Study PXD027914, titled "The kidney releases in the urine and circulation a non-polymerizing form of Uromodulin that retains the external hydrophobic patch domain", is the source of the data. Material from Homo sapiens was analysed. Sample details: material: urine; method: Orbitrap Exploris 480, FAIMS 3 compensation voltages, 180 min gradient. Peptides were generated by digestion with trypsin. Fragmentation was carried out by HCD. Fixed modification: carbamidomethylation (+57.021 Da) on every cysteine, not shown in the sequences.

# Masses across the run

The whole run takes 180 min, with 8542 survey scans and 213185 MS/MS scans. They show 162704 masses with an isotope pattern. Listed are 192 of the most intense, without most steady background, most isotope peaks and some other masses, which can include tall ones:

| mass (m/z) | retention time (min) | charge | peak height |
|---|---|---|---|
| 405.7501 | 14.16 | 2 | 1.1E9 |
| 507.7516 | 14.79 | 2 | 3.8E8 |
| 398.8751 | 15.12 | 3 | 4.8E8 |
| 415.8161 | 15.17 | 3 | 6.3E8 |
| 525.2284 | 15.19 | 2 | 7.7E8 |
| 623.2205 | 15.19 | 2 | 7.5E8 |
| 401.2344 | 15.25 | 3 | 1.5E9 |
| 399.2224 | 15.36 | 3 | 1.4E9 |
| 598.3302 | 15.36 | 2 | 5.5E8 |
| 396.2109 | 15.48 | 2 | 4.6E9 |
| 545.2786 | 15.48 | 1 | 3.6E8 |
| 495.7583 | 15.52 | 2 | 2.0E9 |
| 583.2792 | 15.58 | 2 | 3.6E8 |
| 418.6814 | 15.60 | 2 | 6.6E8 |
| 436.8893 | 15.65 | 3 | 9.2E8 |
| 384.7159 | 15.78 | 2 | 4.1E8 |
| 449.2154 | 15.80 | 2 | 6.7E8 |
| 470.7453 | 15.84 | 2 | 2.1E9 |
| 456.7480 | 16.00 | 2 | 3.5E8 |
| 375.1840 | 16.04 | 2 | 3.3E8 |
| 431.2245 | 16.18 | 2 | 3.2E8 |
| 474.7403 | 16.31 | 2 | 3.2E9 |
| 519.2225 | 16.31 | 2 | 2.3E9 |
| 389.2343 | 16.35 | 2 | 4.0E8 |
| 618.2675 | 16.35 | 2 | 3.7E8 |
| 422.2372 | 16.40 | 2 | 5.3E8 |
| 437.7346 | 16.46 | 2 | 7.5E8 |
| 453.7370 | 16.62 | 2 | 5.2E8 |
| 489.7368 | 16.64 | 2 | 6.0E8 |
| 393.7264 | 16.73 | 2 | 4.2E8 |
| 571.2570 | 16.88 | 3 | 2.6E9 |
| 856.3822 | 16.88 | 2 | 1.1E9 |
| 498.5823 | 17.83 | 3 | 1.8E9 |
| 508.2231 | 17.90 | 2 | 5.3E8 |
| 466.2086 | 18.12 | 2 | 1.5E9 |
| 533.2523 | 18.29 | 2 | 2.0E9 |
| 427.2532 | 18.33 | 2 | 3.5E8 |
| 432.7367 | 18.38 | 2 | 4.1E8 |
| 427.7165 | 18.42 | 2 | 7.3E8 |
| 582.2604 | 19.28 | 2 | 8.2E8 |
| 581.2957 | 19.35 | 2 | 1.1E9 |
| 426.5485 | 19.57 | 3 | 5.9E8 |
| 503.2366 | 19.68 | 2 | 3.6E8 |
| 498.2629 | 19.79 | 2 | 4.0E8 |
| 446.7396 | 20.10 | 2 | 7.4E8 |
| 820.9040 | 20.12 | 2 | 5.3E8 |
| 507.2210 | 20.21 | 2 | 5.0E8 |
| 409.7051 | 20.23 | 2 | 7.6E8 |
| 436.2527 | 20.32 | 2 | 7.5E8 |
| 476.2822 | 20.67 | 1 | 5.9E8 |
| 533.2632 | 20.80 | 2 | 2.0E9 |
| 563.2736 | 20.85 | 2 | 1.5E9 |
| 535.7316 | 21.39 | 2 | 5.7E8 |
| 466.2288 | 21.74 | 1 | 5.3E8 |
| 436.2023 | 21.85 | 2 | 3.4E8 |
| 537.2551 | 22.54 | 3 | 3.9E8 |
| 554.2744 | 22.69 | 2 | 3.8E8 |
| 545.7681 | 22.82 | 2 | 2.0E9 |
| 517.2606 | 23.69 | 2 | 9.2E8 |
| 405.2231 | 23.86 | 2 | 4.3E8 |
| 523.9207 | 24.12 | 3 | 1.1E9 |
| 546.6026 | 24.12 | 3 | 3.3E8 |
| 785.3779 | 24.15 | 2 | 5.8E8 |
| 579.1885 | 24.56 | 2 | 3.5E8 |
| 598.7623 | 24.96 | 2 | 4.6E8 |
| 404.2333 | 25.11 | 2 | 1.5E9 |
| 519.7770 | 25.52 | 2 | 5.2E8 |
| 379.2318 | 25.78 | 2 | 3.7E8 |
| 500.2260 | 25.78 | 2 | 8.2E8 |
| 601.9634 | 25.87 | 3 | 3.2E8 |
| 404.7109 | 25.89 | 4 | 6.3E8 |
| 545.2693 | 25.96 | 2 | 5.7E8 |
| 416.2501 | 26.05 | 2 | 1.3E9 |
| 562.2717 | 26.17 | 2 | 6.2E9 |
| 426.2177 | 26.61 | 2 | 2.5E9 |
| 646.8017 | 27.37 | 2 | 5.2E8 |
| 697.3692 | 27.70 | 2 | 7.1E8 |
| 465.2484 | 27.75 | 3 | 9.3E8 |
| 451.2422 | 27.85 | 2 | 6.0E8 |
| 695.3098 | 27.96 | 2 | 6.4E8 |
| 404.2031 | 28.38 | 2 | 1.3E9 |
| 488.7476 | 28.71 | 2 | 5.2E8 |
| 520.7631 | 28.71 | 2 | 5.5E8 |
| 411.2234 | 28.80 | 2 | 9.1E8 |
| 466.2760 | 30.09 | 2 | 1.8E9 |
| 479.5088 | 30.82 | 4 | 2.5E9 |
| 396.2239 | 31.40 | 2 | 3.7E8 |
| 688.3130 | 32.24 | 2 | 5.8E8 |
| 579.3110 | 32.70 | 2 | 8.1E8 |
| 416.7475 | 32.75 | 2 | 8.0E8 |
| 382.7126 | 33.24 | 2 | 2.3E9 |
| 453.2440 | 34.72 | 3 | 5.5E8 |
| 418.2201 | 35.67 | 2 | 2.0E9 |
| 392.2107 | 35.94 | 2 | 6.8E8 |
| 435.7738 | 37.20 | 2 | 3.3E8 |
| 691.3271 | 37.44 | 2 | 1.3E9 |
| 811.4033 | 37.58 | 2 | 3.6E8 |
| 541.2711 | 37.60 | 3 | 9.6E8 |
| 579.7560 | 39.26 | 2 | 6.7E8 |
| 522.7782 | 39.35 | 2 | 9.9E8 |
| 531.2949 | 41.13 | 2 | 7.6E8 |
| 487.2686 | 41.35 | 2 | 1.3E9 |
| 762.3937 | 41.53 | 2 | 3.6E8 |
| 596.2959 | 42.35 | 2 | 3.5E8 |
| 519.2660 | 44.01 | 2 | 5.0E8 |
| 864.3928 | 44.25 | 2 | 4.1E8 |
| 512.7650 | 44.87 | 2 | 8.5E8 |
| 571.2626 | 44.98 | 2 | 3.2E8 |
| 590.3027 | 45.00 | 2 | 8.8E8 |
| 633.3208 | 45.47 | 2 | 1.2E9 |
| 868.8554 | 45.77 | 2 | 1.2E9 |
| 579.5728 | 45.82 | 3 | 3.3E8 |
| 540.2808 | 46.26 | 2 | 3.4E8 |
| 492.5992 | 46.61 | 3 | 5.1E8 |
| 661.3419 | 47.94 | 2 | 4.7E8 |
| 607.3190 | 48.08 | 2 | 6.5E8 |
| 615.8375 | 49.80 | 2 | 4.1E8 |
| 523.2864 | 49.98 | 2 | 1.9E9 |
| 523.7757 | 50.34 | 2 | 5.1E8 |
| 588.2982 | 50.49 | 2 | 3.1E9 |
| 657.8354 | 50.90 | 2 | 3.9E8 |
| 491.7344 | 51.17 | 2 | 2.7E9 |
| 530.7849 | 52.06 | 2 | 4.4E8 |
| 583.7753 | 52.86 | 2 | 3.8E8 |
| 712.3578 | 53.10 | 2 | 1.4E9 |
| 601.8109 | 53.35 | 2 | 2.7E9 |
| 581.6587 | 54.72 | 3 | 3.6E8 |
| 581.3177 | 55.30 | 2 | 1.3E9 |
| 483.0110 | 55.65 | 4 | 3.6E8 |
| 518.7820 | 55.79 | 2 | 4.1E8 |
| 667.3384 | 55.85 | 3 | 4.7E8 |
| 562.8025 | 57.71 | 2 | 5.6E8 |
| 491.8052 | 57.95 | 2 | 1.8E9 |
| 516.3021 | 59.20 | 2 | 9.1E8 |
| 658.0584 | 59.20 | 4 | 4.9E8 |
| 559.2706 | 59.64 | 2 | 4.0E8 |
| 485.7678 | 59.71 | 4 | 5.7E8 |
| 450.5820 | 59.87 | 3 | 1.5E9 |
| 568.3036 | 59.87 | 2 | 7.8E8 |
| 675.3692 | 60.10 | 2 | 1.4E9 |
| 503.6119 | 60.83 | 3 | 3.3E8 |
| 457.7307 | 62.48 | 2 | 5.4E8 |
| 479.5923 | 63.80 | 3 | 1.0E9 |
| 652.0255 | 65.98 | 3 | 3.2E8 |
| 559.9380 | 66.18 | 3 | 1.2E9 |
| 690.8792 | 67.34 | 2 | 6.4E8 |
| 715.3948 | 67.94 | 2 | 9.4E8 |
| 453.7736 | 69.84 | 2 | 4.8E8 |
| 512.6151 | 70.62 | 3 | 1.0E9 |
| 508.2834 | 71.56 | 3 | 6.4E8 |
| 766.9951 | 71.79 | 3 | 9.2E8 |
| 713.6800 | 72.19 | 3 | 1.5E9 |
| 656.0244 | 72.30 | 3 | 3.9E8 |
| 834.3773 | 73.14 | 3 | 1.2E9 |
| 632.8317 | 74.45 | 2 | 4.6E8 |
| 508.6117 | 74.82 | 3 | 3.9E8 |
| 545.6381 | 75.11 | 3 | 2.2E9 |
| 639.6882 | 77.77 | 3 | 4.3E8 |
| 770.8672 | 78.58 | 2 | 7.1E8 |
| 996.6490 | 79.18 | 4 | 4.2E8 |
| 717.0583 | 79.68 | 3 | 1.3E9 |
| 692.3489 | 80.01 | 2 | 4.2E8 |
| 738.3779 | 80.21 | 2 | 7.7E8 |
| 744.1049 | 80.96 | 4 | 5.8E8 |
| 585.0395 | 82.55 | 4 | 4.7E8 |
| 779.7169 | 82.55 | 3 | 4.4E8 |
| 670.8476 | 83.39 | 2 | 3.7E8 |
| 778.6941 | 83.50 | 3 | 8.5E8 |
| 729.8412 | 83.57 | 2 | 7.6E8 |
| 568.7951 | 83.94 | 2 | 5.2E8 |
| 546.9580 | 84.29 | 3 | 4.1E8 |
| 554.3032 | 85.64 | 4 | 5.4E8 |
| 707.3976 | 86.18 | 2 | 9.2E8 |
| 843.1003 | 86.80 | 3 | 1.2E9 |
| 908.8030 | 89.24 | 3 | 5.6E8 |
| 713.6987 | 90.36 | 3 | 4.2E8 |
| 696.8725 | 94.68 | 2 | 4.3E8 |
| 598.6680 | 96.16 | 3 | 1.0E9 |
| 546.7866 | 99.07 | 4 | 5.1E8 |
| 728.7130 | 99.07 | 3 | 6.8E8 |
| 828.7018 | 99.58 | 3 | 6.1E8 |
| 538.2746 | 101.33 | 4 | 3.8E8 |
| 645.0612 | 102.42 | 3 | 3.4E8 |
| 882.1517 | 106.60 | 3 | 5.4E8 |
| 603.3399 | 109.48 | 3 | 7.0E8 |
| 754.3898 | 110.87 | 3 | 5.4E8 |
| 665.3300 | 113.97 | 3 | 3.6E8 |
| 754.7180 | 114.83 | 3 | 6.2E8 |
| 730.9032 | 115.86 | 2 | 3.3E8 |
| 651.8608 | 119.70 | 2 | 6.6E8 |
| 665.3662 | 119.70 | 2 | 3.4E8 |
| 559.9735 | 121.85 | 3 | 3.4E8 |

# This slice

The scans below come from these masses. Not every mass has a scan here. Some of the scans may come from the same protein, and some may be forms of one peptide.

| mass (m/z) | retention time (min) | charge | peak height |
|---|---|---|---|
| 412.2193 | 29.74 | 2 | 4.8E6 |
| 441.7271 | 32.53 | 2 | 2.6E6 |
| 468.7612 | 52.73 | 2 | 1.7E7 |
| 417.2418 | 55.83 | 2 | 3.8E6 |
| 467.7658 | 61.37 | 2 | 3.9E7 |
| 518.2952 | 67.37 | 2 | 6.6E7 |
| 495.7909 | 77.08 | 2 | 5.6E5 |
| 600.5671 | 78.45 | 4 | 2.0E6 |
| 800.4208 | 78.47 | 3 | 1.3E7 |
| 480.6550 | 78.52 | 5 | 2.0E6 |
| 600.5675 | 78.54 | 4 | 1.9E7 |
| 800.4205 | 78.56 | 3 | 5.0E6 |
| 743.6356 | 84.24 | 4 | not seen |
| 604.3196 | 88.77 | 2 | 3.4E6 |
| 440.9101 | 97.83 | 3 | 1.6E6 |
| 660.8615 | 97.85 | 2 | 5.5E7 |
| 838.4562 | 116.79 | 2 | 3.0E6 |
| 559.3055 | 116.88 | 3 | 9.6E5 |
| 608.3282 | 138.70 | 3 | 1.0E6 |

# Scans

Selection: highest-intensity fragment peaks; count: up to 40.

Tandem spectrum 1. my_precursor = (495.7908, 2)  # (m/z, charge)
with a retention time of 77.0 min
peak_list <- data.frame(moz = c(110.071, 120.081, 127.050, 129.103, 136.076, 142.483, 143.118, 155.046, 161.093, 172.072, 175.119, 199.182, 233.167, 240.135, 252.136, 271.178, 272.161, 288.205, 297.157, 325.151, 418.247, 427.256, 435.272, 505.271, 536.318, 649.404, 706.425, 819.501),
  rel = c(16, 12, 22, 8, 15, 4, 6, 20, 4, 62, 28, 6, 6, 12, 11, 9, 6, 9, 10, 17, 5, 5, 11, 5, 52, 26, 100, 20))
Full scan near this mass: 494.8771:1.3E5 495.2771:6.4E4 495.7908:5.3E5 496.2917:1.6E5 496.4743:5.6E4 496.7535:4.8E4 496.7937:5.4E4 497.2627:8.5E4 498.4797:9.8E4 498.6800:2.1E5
Proposed peptide: GNLGLTFLR
Conf.: very high
Explained peaks: 120.081 is imm. F, 155.046 is b2-NH3, 172.072 is b2, 175.119 is y1, 271.178 is y2-NH3, 272.161 is internal-GLT, 288.205 is y2, 325.151 is b4-NH3, 418.247 is y3-NH3, 435.272 is y3, 536.318 is y4, 649.404 is y5, 706.425 is y6, 819.501 is y7

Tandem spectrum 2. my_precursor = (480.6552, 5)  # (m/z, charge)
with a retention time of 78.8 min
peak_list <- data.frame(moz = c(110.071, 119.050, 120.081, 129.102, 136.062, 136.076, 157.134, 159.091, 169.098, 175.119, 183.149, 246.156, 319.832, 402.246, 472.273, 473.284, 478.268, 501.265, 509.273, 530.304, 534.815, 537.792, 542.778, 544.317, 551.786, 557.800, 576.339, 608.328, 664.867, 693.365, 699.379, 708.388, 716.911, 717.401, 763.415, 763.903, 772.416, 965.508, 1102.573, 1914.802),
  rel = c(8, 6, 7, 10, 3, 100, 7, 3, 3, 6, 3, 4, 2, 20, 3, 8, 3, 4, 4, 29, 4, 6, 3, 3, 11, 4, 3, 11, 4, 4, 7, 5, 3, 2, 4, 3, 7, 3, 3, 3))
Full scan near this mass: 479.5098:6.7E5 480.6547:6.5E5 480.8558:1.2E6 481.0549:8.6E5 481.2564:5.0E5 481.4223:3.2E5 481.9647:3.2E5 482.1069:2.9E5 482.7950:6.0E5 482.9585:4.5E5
Proposed peptide: TPEPRPSLSHLLSQYYGAGVAR
Conf.: very high
Explained peaks: 110.071 is imm. H, 136.076 is imm. Y, 175.119 is y1, 246.156 is y2, 402.246 is y4, 473.284 is y5, 530.304 is y6, 542.778 is b10-H2O++, 551.786 is b10++, 608.328 is b11++, 664.867 is b12++, 693.365 is y7, 699.379 is b13-H2O++, 708.388 is b13++, 763.415 is b14-H2O++, 763.903 is b14-NH3++, 772.416 is b14++, 965.508 is b9, 1102.573 is b10

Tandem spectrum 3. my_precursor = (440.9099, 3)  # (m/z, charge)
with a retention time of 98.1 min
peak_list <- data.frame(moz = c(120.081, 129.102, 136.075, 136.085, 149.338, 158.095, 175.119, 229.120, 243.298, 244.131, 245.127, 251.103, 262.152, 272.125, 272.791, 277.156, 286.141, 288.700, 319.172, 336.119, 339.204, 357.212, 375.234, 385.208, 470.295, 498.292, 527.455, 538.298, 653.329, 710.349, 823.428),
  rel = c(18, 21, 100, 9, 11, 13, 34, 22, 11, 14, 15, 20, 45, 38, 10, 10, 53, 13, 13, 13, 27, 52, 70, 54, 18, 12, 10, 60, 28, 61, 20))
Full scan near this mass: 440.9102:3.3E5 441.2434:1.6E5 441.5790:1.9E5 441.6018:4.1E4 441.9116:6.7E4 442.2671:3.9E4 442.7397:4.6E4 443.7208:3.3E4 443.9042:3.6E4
Proposed peptide: LDGVILGDYLSR
Conf.: very high
Explained peaks: 136.075 is imm. Y, 158.095 is y1-NH3, 175.119 is y1, 229.120 is b2, 245.127 is y2-NH3, 262.152 is y2, 272.125 is internal-DGV, 277.156 is internal-YL, 286.141 is b3, 336.119 is internal-GDY, 357.212 is a4, 375.234 is y3, 385.208 is b4, 470.295 is a5, 498.292 is b5, 538.298 is y4, 653.329 is y5, 710.349 is y6, 823.428 is y7

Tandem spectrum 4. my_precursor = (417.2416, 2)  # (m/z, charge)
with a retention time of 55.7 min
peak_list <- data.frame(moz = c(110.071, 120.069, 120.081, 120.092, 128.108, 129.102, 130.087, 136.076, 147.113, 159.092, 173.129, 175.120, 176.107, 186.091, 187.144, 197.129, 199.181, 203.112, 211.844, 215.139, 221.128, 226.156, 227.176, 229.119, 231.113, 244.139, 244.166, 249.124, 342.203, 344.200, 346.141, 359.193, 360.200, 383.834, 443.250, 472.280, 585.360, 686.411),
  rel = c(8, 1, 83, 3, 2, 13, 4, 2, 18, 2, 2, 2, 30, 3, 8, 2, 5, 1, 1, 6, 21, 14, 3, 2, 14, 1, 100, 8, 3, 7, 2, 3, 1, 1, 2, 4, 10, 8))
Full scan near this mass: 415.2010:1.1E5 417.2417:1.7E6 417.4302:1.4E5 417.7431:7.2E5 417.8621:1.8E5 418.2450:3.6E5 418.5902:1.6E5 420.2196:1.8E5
Proposed peptide: FTLLDPK
Conf.: very high
Explained peaks: 120.081 is imm. F, 129.102 is y1-H2O, 130.087 is y1-NH3, 147.113 is y1, 187.144 is internal-TL-CO, 197.129 is internal-TL-H2O, 199.181 is internal-LL-CO, 215.139 is internal-TL, 221.128 is a2, 226.156 is y2-H2O, 227.176 is internal-LL, 229.119 is internal-LD, 231.113 is b2-H2O, 244.166 is y2, 249.124 is b2, 342.203 is internal-LLD, 344.200 is b3-H2O, 359.193 is y3, 443.250 is internal-TLLD, 472.280 is y4, 585.360 is y5, 686.411 is y6

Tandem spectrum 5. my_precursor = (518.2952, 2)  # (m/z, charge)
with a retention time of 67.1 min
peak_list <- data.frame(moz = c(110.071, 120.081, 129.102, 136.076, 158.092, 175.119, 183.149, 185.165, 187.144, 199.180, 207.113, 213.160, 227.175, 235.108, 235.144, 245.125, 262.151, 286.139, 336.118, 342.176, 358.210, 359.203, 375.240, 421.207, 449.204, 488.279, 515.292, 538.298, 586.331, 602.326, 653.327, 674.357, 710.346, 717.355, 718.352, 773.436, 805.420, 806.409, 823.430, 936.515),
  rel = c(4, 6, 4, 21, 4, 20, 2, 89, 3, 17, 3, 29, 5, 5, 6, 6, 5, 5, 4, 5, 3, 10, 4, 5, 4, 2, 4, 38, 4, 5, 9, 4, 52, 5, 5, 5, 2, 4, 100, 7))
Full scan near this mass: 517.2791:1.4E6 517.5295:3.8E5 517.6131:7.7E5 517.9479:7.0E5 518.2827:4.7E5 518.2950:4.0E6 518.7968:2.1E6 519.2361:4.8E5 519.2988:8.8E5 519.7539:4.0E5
Relative to scan 3, this peptide measures about 285.13 Da lighter. Recurring here: that scan's y1, y2, y4, y5, y6 and y7. Moved by the same mass: that scan's b5 to 213.160 (b2 here).
Proposed peptide: VILGDYLSR
Conf.: very high
Explained peaks: 136.076 is imm. Y, 158.092 is y1-NH3, 175.119 is y1, 185.165 is a2, 199.180 is internal-IL-CO, 213.160 is b2, 227.175 is internal-IL, 245.125 is y2-NH3, 262.151 is y2, 286.139 is internal-LGD, 336.118 is internal-GDY, 358.210 is y3-NH3, 449.204 is internal-LGDY, 538.298 is y4, 653.327 is y5, 710.346 is y6, 805.420 is y7-H2O, 806.409 is y7-NH3, 823.430 is y7, 936.515 is y8

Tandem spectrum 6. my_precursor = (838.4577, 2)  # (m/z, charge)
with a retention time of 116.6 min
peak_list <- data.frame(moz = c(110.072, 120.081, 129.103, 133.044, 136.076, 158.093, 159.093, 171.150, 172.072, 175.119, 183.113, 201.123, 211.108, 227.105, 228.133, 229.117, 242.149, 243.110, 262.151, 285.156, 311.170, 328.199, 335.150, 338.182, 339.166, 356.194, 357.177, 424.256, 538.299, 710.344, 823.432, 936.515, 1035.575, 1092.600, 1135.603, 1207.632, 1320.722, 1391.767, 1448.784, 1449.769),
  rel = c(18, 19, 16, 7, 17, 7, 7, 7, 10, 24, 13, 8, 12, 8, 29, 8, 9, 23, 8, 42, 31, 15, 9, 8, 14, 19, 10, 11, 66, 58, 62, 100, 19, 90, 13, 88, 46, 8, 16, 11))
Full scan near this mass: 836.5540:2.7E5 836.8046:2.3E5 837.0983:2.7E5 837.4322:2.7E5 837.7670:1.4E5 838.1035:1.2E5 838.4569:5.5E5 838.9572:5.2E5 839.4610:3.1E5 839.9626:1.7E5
Relative to scan 3, the neutral mass is about 355.19 Da heavier. The peaks in common include that scan's y1, y2, y4, y6 and y7.
Proposed peptide: LNGALDGVILGDYLSR
Conf.: very high
Explained peaks: 136.076 is imm. Y, 158.093 is y1-NH3, 172.072 is internal-NG, 175.119 is y1, 183.113 is internal-LS-H2O, 201.123 is internal-LS, 211.108 is b2-NH3, 228.133 is b2, 229.117 is internal-LD, 242.149 is internal-GAL, 243.110 is internal-NGA, 262.151 is y2, 285.156 is b3, 328.199 is a4, 338.182 is b4-H2O, 339.166 is b4-NH3, 356.194 is b4, 357.177 is internal-GALD, 538.299 is y4, 710.344 is y6, 823.432 is y7, 936.515 is y8, 1035.575 is y9, 1092.600 is y10, 1207.632 is y11, 1320.722 is y12, 1391.767 is y13, 1448.784 is y14

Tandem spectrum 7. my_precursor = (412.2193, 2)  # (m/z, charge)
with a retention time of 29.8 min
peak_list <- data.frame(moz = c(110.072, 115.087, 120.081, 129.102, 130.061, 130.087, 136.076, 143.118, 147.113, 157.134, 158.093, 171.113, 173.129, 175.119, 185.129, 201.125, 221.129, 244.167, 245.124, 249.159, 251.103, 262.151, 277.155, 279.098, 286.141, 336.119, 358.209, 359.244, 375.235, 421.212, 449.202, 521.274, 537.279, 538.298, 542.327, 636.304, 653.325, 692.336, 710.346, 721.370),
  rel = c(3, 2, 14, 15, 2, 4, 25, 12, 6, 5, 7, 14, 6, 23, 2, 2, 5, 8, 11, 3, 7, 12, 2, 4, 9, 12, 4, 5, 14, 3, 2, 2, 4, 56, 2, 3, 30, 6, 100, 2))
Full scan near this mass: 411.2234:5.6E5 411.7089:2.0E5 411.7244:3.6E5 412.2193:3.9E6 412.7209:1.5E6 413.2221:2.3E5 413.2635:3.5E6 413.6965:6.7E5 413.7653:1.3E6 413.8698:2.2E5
Compared with scan 5, this peptide measures about 212.15 Da lighter. The peaks in common include scan 5's y1, y2, y4, y5 and y6.
Proposed peptide: LGDYLSR
Conf.: very high
Explained peaks: 136.076 is imm. Y, 143.118 is a2, 158.093 is y1-NH3, 171.113 is b2, 173.129 is internal-LS-CO, 175.119 is y1, 201.125 is internal-LS, 245.124 is y2-NH3, 249.159 is internal-YL-CO, 251.103 is internal-DY-CO, 262.151 is y2, 277.155 is internal-YL, 279.098 is internal-DY, 286.141 is b3, 336.119 is internal-GDY, 358.209 is y3-NH3, 375.235 is y3, 449.202 is b4, 521.274 is y4-NH3, 538.298 is y4, 636.304 is y5-NH3, 653.325 is y5, 692.336 is y6-H2O, 710.346 is y6

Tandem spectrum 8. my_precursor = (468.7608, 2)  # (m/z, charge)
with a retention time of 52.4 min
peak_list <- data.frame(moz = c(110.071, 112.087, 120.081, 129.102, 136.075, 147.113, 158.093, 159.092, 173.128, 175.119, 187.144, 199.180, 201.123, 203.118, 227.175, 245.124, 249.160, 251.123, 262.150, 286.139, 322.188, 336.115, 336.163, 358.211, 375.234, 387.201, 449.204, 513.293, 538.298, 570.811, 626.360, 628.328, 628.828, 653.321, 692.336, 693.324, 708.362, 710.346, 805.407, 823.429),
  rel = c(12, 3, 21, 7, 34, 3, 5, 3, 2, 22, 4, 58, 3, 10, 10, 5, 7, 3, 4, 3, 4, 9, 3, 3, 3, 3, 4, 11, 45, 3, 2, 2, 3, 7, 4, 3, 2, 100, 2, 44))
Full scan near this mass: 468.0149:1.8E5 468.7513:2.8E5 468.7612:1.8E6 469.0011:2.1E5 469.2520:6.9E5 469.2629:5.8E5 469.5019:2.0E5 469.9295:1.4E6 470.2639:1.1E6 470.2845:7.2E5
Relative to scan 5, this peptide measures about 99.07 Da lighter. The peaks in common include that scan's y1, y2, y4, y5, y6 and y7.
Proposed peptide: ILGDYLSR
Conf.: very high
Explained peaks: 112.087 is imm. R-NH3, 136.075 is imm. Y, 158.093 is y1-NH3, 173.128 is internal-LS-CO, 175.119 is y1, 199.180 is a2, 201.123 is internal-LS, 227.175 is b2, 245.124 is y2-NH3, 262.150 is y2, 286.139 is internal-LGD, 336.115 is internal-GDY, 358.211 is y3-NH3, 375.234 is y3, 449.204 is internal-LGDY, 538.298 is y4, 653.321 is y5, 692.336 is y6-H2O, 693.324 is y6-NH3, 710.346 is y6, 823.429 is y7

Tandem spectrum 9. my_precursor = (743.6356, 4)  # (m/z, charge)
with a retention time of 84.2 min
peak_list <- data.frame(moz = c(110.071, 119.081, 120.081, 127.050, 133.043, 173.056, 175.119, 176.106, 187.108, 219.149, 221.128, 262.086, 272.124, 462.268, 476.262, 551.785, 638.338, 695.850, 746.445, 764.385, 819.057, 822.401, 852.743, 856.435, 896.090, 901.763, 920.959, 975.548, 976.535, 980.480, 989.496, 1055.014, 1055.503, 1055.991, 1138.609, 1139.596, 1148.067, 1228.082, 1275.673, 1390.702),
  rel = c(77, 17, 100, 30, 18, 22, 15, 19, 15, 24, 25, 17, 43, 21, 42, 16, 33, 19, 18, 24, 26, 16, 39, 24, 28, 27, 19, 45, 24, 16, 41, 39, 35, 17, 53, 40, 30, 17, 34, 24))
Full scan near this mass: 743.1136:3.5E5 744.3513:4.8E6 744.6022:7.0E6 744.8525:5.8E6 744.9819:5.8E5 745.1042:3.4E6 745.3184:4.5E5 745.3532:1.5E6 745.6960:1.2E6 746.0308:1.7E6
Proposed peptide: TPEPRPSLSHLLSQYYGAGVARDPGFR
Conf.: low
Explained peaks: 110.071 is imm. H, 120.081 is imm. F, 175.119 is y1, 476.262 is y4, 551.785 is b10++, 822.401 is y15++, 1390.702 is b26-NH3++

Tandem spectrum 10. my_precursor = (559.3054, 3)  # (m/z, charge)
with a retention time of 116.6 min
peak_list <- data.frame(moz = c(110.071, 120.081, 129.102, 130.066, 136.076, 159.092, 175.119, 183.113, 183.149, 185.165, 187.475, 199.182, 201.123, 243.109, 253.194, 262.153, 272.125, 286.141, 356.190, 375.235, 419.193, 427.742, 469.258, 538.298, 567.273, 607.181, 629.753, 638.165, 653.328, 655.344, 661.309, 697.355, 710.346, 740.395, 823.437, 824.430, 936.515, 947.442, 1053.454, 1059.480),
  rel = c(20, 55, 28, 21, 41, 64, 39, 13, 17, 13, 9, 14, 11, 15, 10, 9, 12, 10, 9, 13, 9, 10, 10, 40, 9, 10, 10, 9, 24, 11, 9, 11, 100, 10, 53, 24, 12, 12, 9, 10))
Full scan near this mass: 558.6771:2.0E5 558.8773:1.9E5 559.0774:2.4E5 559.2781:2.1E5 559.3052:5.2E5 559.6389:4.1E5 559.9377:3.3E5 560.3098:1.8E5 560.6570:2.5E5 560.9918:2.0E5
Same neutral mass as scan 6, at another charge and at about the same time. Shared peaks include that scan's b4, y1, y2, y4, y6, y7 and y8.
Proposed peptide: LNGALDGVILGDYLSR
Conf.: very high
Explained peaks: 136.076 is imm. Y, 175.119 is y1, 183.113 is internal-LS-H2O, 201.123 is internal-LS, 243.109 is internal-NGA, 262.153 is y2, 272.125 is internal-DGV, 286.141 is internal-LDG, 356.190 is b4, 375.235 is y3, 538.298 is y4, 567.273 is b6-NH3, 653.328 is y5, 710.346 is y6, 740.395 is b8, 823.437 is y7, 936.515 is y8

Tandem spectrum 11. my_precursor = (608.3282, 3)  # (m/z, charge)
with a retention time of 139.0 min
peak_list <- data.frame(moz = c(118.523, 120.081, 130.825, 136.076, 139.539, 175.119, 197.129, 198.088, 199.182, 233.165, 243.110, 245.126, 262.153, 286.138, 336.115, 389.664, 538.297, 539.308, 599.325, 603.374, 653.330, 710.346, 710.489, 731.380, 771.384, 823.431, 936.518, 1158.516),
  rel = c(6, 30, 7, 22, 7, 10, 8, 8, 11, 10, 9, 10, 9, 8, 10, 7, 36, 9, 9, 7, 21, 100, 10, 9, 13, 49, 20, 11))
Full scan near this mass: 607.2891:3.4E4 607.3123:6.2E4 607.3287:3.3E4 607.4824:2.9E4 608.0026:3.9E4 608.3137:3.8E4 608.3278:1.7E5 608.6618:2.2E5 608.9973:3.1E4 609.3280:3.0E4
Compared with scan 6, the neutral mass is about 147.06 Da heavier. The peaks in common include that scan's y1, y2, y4, y6, y7 and y8.
Proposed peptide: FLNGALDGVILGDYLSR
Conf.: very high
Explained peaks: 120.081 is imm. F, 136.076 is imm. Y, 175.119 is y1, 233.165 is a2, 243.110 is internal-NGA, 245.126 is y2-NH3, 262.153 is y2, 286.138 is internal-LDG, 538.297 is y4, 599.325 is b6-NH3, 653.330 is y5, 710.346 is y6, 731.380 is b7, 823.431 is y7, 936.518 is y8

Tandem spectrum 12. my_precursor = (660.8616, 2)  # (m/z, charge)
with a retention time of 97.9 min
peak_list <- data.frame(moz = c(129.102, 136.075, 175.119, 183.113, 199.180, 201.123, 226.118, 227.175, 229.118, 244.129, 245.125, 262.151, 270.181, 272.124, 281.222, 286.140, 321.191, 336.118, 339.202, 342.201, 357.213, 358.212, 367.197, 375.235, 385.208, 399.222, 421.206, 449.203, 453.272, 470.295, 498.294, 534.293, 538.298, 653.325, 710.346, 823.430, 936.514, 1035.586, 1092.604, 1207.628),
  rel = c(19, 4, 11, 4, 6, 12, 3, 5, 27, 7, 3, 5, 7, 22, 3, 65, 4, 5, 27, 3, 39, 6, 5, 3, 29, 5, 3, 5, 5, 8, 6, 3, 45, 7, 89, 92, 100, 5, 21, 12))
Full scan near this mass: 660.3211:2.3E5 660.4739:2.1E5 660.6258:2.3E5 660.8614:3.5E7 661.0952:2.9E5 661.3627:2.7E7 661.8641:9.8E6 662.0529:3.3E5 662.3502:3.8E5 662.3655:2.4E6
The same neutral mass as scan 3, in a different charge state and at about the same time. The peaks in common include that scan's b5, y1, y2, y3, y4, y5, y6 and y7.
Proposed peptide: LDGVILGDYLSR
Conf.: very high
Explained peaks: 136.075 is imm. Y, 175.119 is y1, 199.180 is internal-IL-CO, 201.123 is a2, 227.175 is internal-IL, 229.118 is b2, 245.125 is y2-NH3, 262.151 is y2, 270.181 is internal-GVI, 272.124 is internal-DGV, 286.140 is b3, 336.118 is internal-GDY, 357.213 is a4, 358.212 is y3-NH3, 367.197 is b4-H2O, 375.235 is y3, 385.208 is b4, 399.222 is internal-ILGD, 449.203 is internal-LGDY, 470.295 is a5, 498.294 is b5, 538.298 is y4, 653.325 is y5, 710.346 is y6, 823.430 is y7, 936.514 is y8, 1035.586 is y9, 1092.604 is y10, 1207.628 is y11

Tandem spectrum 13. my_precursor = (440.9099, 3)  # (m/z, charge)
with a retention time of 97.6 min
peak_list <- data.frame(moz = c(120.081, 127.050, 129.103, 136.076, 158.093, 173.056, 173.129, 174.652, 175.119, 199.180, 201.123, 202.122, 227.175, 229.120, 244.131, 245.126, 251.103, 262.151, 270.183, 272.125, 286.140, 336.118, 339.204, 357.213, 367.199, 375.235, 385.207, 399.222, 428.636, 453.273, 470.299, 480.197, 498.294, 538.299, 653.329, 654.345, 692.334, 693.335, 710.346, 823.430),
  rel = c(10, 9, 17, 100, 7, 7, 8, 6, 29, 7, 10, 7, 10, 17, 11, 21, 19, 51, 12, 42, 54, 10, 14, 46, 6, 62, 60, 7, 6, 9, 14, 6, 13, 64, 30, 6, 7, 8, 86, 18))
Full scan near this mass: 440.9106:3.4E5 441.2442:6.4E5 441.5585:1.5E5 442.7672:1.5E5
The same precursor as scan 3. Recurring here: scan 3's b5, y1, y2, y3, y4, y5, y6 and y7.
Proposed peptide: LDGVILGDYLSR
Conf.: very high
Explained peaks: 136.076 is imm. Y, 158.093 is y1-NH3, 173.056 is internal-DG, 175.119 is y1, 199.180 is internal-IL-CO, 201.123 is a2, 227.175 is internal-IL, 229.120 is b2, 245.126 is y2-NH3, 262.151 is y2, 270.183 is internal-GVI, 272.125 is internal-DGV, 286.140 is b3, 336.118 is internal-GDY, 357.213 is a4, 367.199 is b4-H2O, 375.235 is y3, 385.207 is b4, 399.222 is internal-ILGD, 470.299 is a5, 498.294 is b5, 538.299 is y4, 653.329 is y5, 692.334 is y6-H2O, 710.346 is y6, 823.430 is y7

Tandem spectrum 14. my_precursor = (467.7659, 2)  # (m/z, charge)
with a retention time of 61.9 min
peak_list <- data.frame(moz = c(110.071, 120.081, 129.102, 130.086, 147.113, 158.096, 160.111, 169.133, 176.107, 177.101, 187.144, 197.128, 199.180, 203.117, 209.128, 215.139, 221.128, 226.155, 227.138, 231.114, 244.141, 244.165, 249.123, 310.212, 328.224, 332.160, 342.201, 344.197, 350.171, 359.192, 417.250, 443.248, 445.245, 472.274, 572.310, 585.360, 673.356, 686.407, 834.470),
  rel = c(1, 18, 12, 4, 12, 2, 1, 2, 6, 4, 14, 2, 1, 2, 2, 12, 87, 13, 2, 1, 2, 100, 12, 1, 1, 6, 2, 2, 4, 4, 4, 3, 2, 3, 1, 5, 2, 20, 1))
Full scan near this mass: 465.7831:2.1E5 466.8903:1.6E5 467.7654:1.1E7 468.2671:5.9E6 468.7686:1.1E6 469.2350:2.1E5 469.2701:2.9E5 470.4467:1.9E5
Compared with scan 4, the neutral mass is about 101.05 Da heavier. Shared peaks include that scan's y1, y2, y3, y4, y5 and y6. Shifted by that mass: scan 4's b2 to 350.171 (b3 here).
Proposed peptide: TFTLLDPK
Conf.: very high
Explained peaks: 120.081 is imm. F, 129.102 is y1-H2O, 130.086 is y1-NH3, 147.113 is y1, 187.144 is internal-TL-CO, 197.128 is internal-TL-H2O, 215.139 is internal-TL, 221.128 is a2, 226.155 is y2-H2O, 227.138 is y2-NH3, 231.114 is b2-H2O, 244.165 is y2, 249.123 is b2, 310.212 is internal-TLL-H2O, 328.224 is internal-TLL, 332.160 is b3-H2O, 342.201 is internal-LLD, 350.171 is b3, 359.192 is y3, 443.248 is internal-TLLD, 445.245 is b4-H2O, 472.274 is y4, 585.360 is y5, 673.356 is b6-H2O, 686.407 is y6

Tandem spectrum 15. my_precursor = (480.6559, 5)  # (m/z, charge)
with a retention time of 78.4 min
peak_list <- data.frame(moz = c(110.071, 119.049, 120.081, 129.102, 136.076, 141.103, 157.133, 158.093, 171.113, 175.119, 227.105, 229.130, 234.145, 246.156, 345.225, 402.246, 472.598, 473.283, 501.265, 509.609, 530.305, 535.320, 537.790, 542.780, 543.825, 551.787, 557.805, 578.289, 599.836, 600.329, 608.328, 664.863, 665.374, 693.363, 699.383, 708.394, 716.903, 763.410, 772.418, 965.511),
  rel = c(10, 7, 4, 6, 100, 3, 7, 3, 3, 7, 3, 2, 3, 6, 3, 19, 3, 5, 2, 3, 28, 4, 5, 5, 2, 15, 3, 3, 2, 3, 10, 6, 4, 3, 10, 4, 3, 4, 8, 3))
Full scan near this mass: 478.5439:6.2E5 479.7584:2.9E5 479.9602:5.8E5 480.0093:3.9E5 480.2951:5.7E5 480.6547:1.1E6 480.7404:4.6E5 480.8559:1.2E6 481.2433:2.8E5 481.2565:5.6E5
The same precursor as scan 2 and at about the same time. The peaks in common include scan 2's b13++, b14++, y1, y2, y4, y5, y6 and y7.
Proposed peptide: TPEPRPSLSHLLSQYYGAGVAR
Conf.: very high
Explained peaks: 110.071 is imm. H, 136.076 is imm. Y, 158.093 is y1-NH3, 171.113 is a2, 175.119 is y1, 227.105 is internal-PE, 229.130 is y2-NH3, 246.156 is y2, 345.225 is y3, 402.246 is y4, 472.598 is b13+++, 473.283 is y5, 530.305 is y6, 542.780 is b10-H2O++, 551.787 is b10++, 608.328 is b11++, 664.863 is b12++, 693.363 is y7, 699.383 is b13-H2O++, 708.394 is b13++, 763.410 is b14-H2O++, 772.418 is b14++, 965.511 is b9

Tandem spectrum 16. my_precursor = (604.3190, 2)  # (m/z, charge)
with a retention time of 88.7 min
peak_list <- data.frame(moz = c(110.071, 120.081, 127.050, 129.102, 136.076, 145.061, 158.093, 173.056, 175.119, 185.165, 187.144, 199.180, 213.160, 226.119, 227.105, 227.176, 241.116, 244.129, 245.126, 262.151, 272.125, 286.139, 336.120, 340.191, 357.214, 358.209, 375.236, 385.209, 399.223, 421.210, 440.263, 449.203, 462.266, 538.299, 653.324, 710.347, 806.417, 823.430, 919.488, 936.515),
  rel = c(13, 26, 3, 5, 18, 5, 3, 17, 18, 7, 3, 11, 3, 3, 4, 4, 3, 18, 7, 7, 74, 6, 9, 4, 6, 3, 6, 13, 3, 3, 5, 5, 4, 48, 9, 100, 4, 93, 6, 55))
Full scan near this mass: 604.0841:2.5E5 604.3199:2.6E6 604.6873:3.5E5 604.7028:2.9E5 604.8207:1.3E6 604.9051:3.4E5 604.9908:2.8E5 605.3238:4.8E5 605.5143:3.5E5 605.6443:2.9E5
Against scan 3, this peptide measures about 113.08 Da lighter. The peaks in common include that scan's y1, y2, y3, y4, y5, y6 and y7. Shifted by that mass: scan 3's b3 to 173.056 (b2 here), b4 to 272.125 (b3 here), b5 to 385.209 (b4 here).
Proposed peptide: DGVILGDYLSR
Conf.: very high
Explained peaks: 136.076 is imm. Y, 145.061 is a2, 158.093 is y1-NH3, 173.056 is b2, 175.119 is y1, 185.165 is internal-VI-CO, 199.180 is internal-IL-CO, 213.160 is internal-VI, 227.176 is internal-IL, 244.129 is a3, 245.126 is y2-NH3, 262.151 is y2, 272.125 is b3, 286.139 is internal-LGD, 336.120 is internal-GDY, 357.214 is a4, 358.209 is y3-NH3, 375.236 is y3, 385.209 is b4, 399.223 is internal-ILGD, 449.203 is internal-LGDY, 538.299 is y4, 653.324 is y5, 710.347 is y6, 823.430 is y7, 919.488 is y8-NH3, 936.515 is y8

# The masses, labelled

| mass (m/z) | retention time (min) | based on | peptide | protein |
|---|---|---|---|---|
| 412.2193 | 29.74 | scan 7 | LGDYLSR | PGLYRP2 |
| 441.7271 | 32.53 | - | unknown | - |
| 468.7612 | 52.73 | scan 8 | ILGDYLSR | PGLYRP2 |
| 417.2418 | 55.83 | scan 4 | FTLLDPK | PGLYRP2 |
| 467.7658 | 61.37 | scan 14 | TFTLLDPK | PGLYRP2 |
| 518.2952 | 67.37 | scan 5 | VILGDYLSR | PGLYRP2 |
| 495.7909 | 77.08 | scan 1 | GNLGLTFLR | PGLYRP2 |
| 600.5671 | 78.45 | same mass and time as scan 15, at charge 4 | TPEPRPSLSHLLSQYYGAGVAR | PGLYRP2 |
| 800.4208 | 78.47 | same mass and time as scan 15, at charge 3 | TPEPRPSLSHLLSQYYGAGVAR | PGLYRP2 |
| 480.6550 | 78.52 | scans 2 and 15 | TPEPRPSLSHLLSQYYGAGVAR | PGLYRP2 |
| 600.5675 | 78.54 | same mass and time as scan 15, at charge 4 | TPEPRPSLSHLLSQYYGAGVAR | PGLYRP2 |
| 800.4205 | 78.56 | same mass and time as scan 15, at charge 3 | TPEPRPSLSHLLSQYYGAGVAR | PGLYRP2 |
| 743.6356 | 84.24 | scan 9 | TPEPRPSLSHLLSQYYGAGVARDPGFR (uncertain) | PGLYRP2, if the peptide is right |
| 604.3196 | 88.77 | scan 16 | DGVILGDYLSR | PGLYRP2 |
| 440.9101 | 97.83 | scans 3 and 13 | LDGVILGDYLSR | PGLYRP2 |
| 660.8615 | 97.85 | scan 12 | LDGVILGDYLSR | PGLYRP2 |
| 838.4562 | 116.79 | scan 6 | LNGALDGVILGDYLSR | PGLYRP2 |
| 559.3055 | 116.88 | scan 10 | LNGALDGVILGDYLSR | PGLYRP2 |
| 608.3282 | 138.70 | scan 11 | FLNGALDGVILGDYLSR | PGLYRP2 |

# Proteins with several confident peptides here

- Scans 1, 2, 3, 4, 5, 6, 7, 8, 10, 11, 12, 13, 14, 15 and 16: 11 peptides of N-acetylmuramoyl-L-alanine amidase (PGLYRP2, Q96PD5). These scans cover residues 225-233, 257-264 and 272-310 of its 576 residues. Scan 9 may belong here too.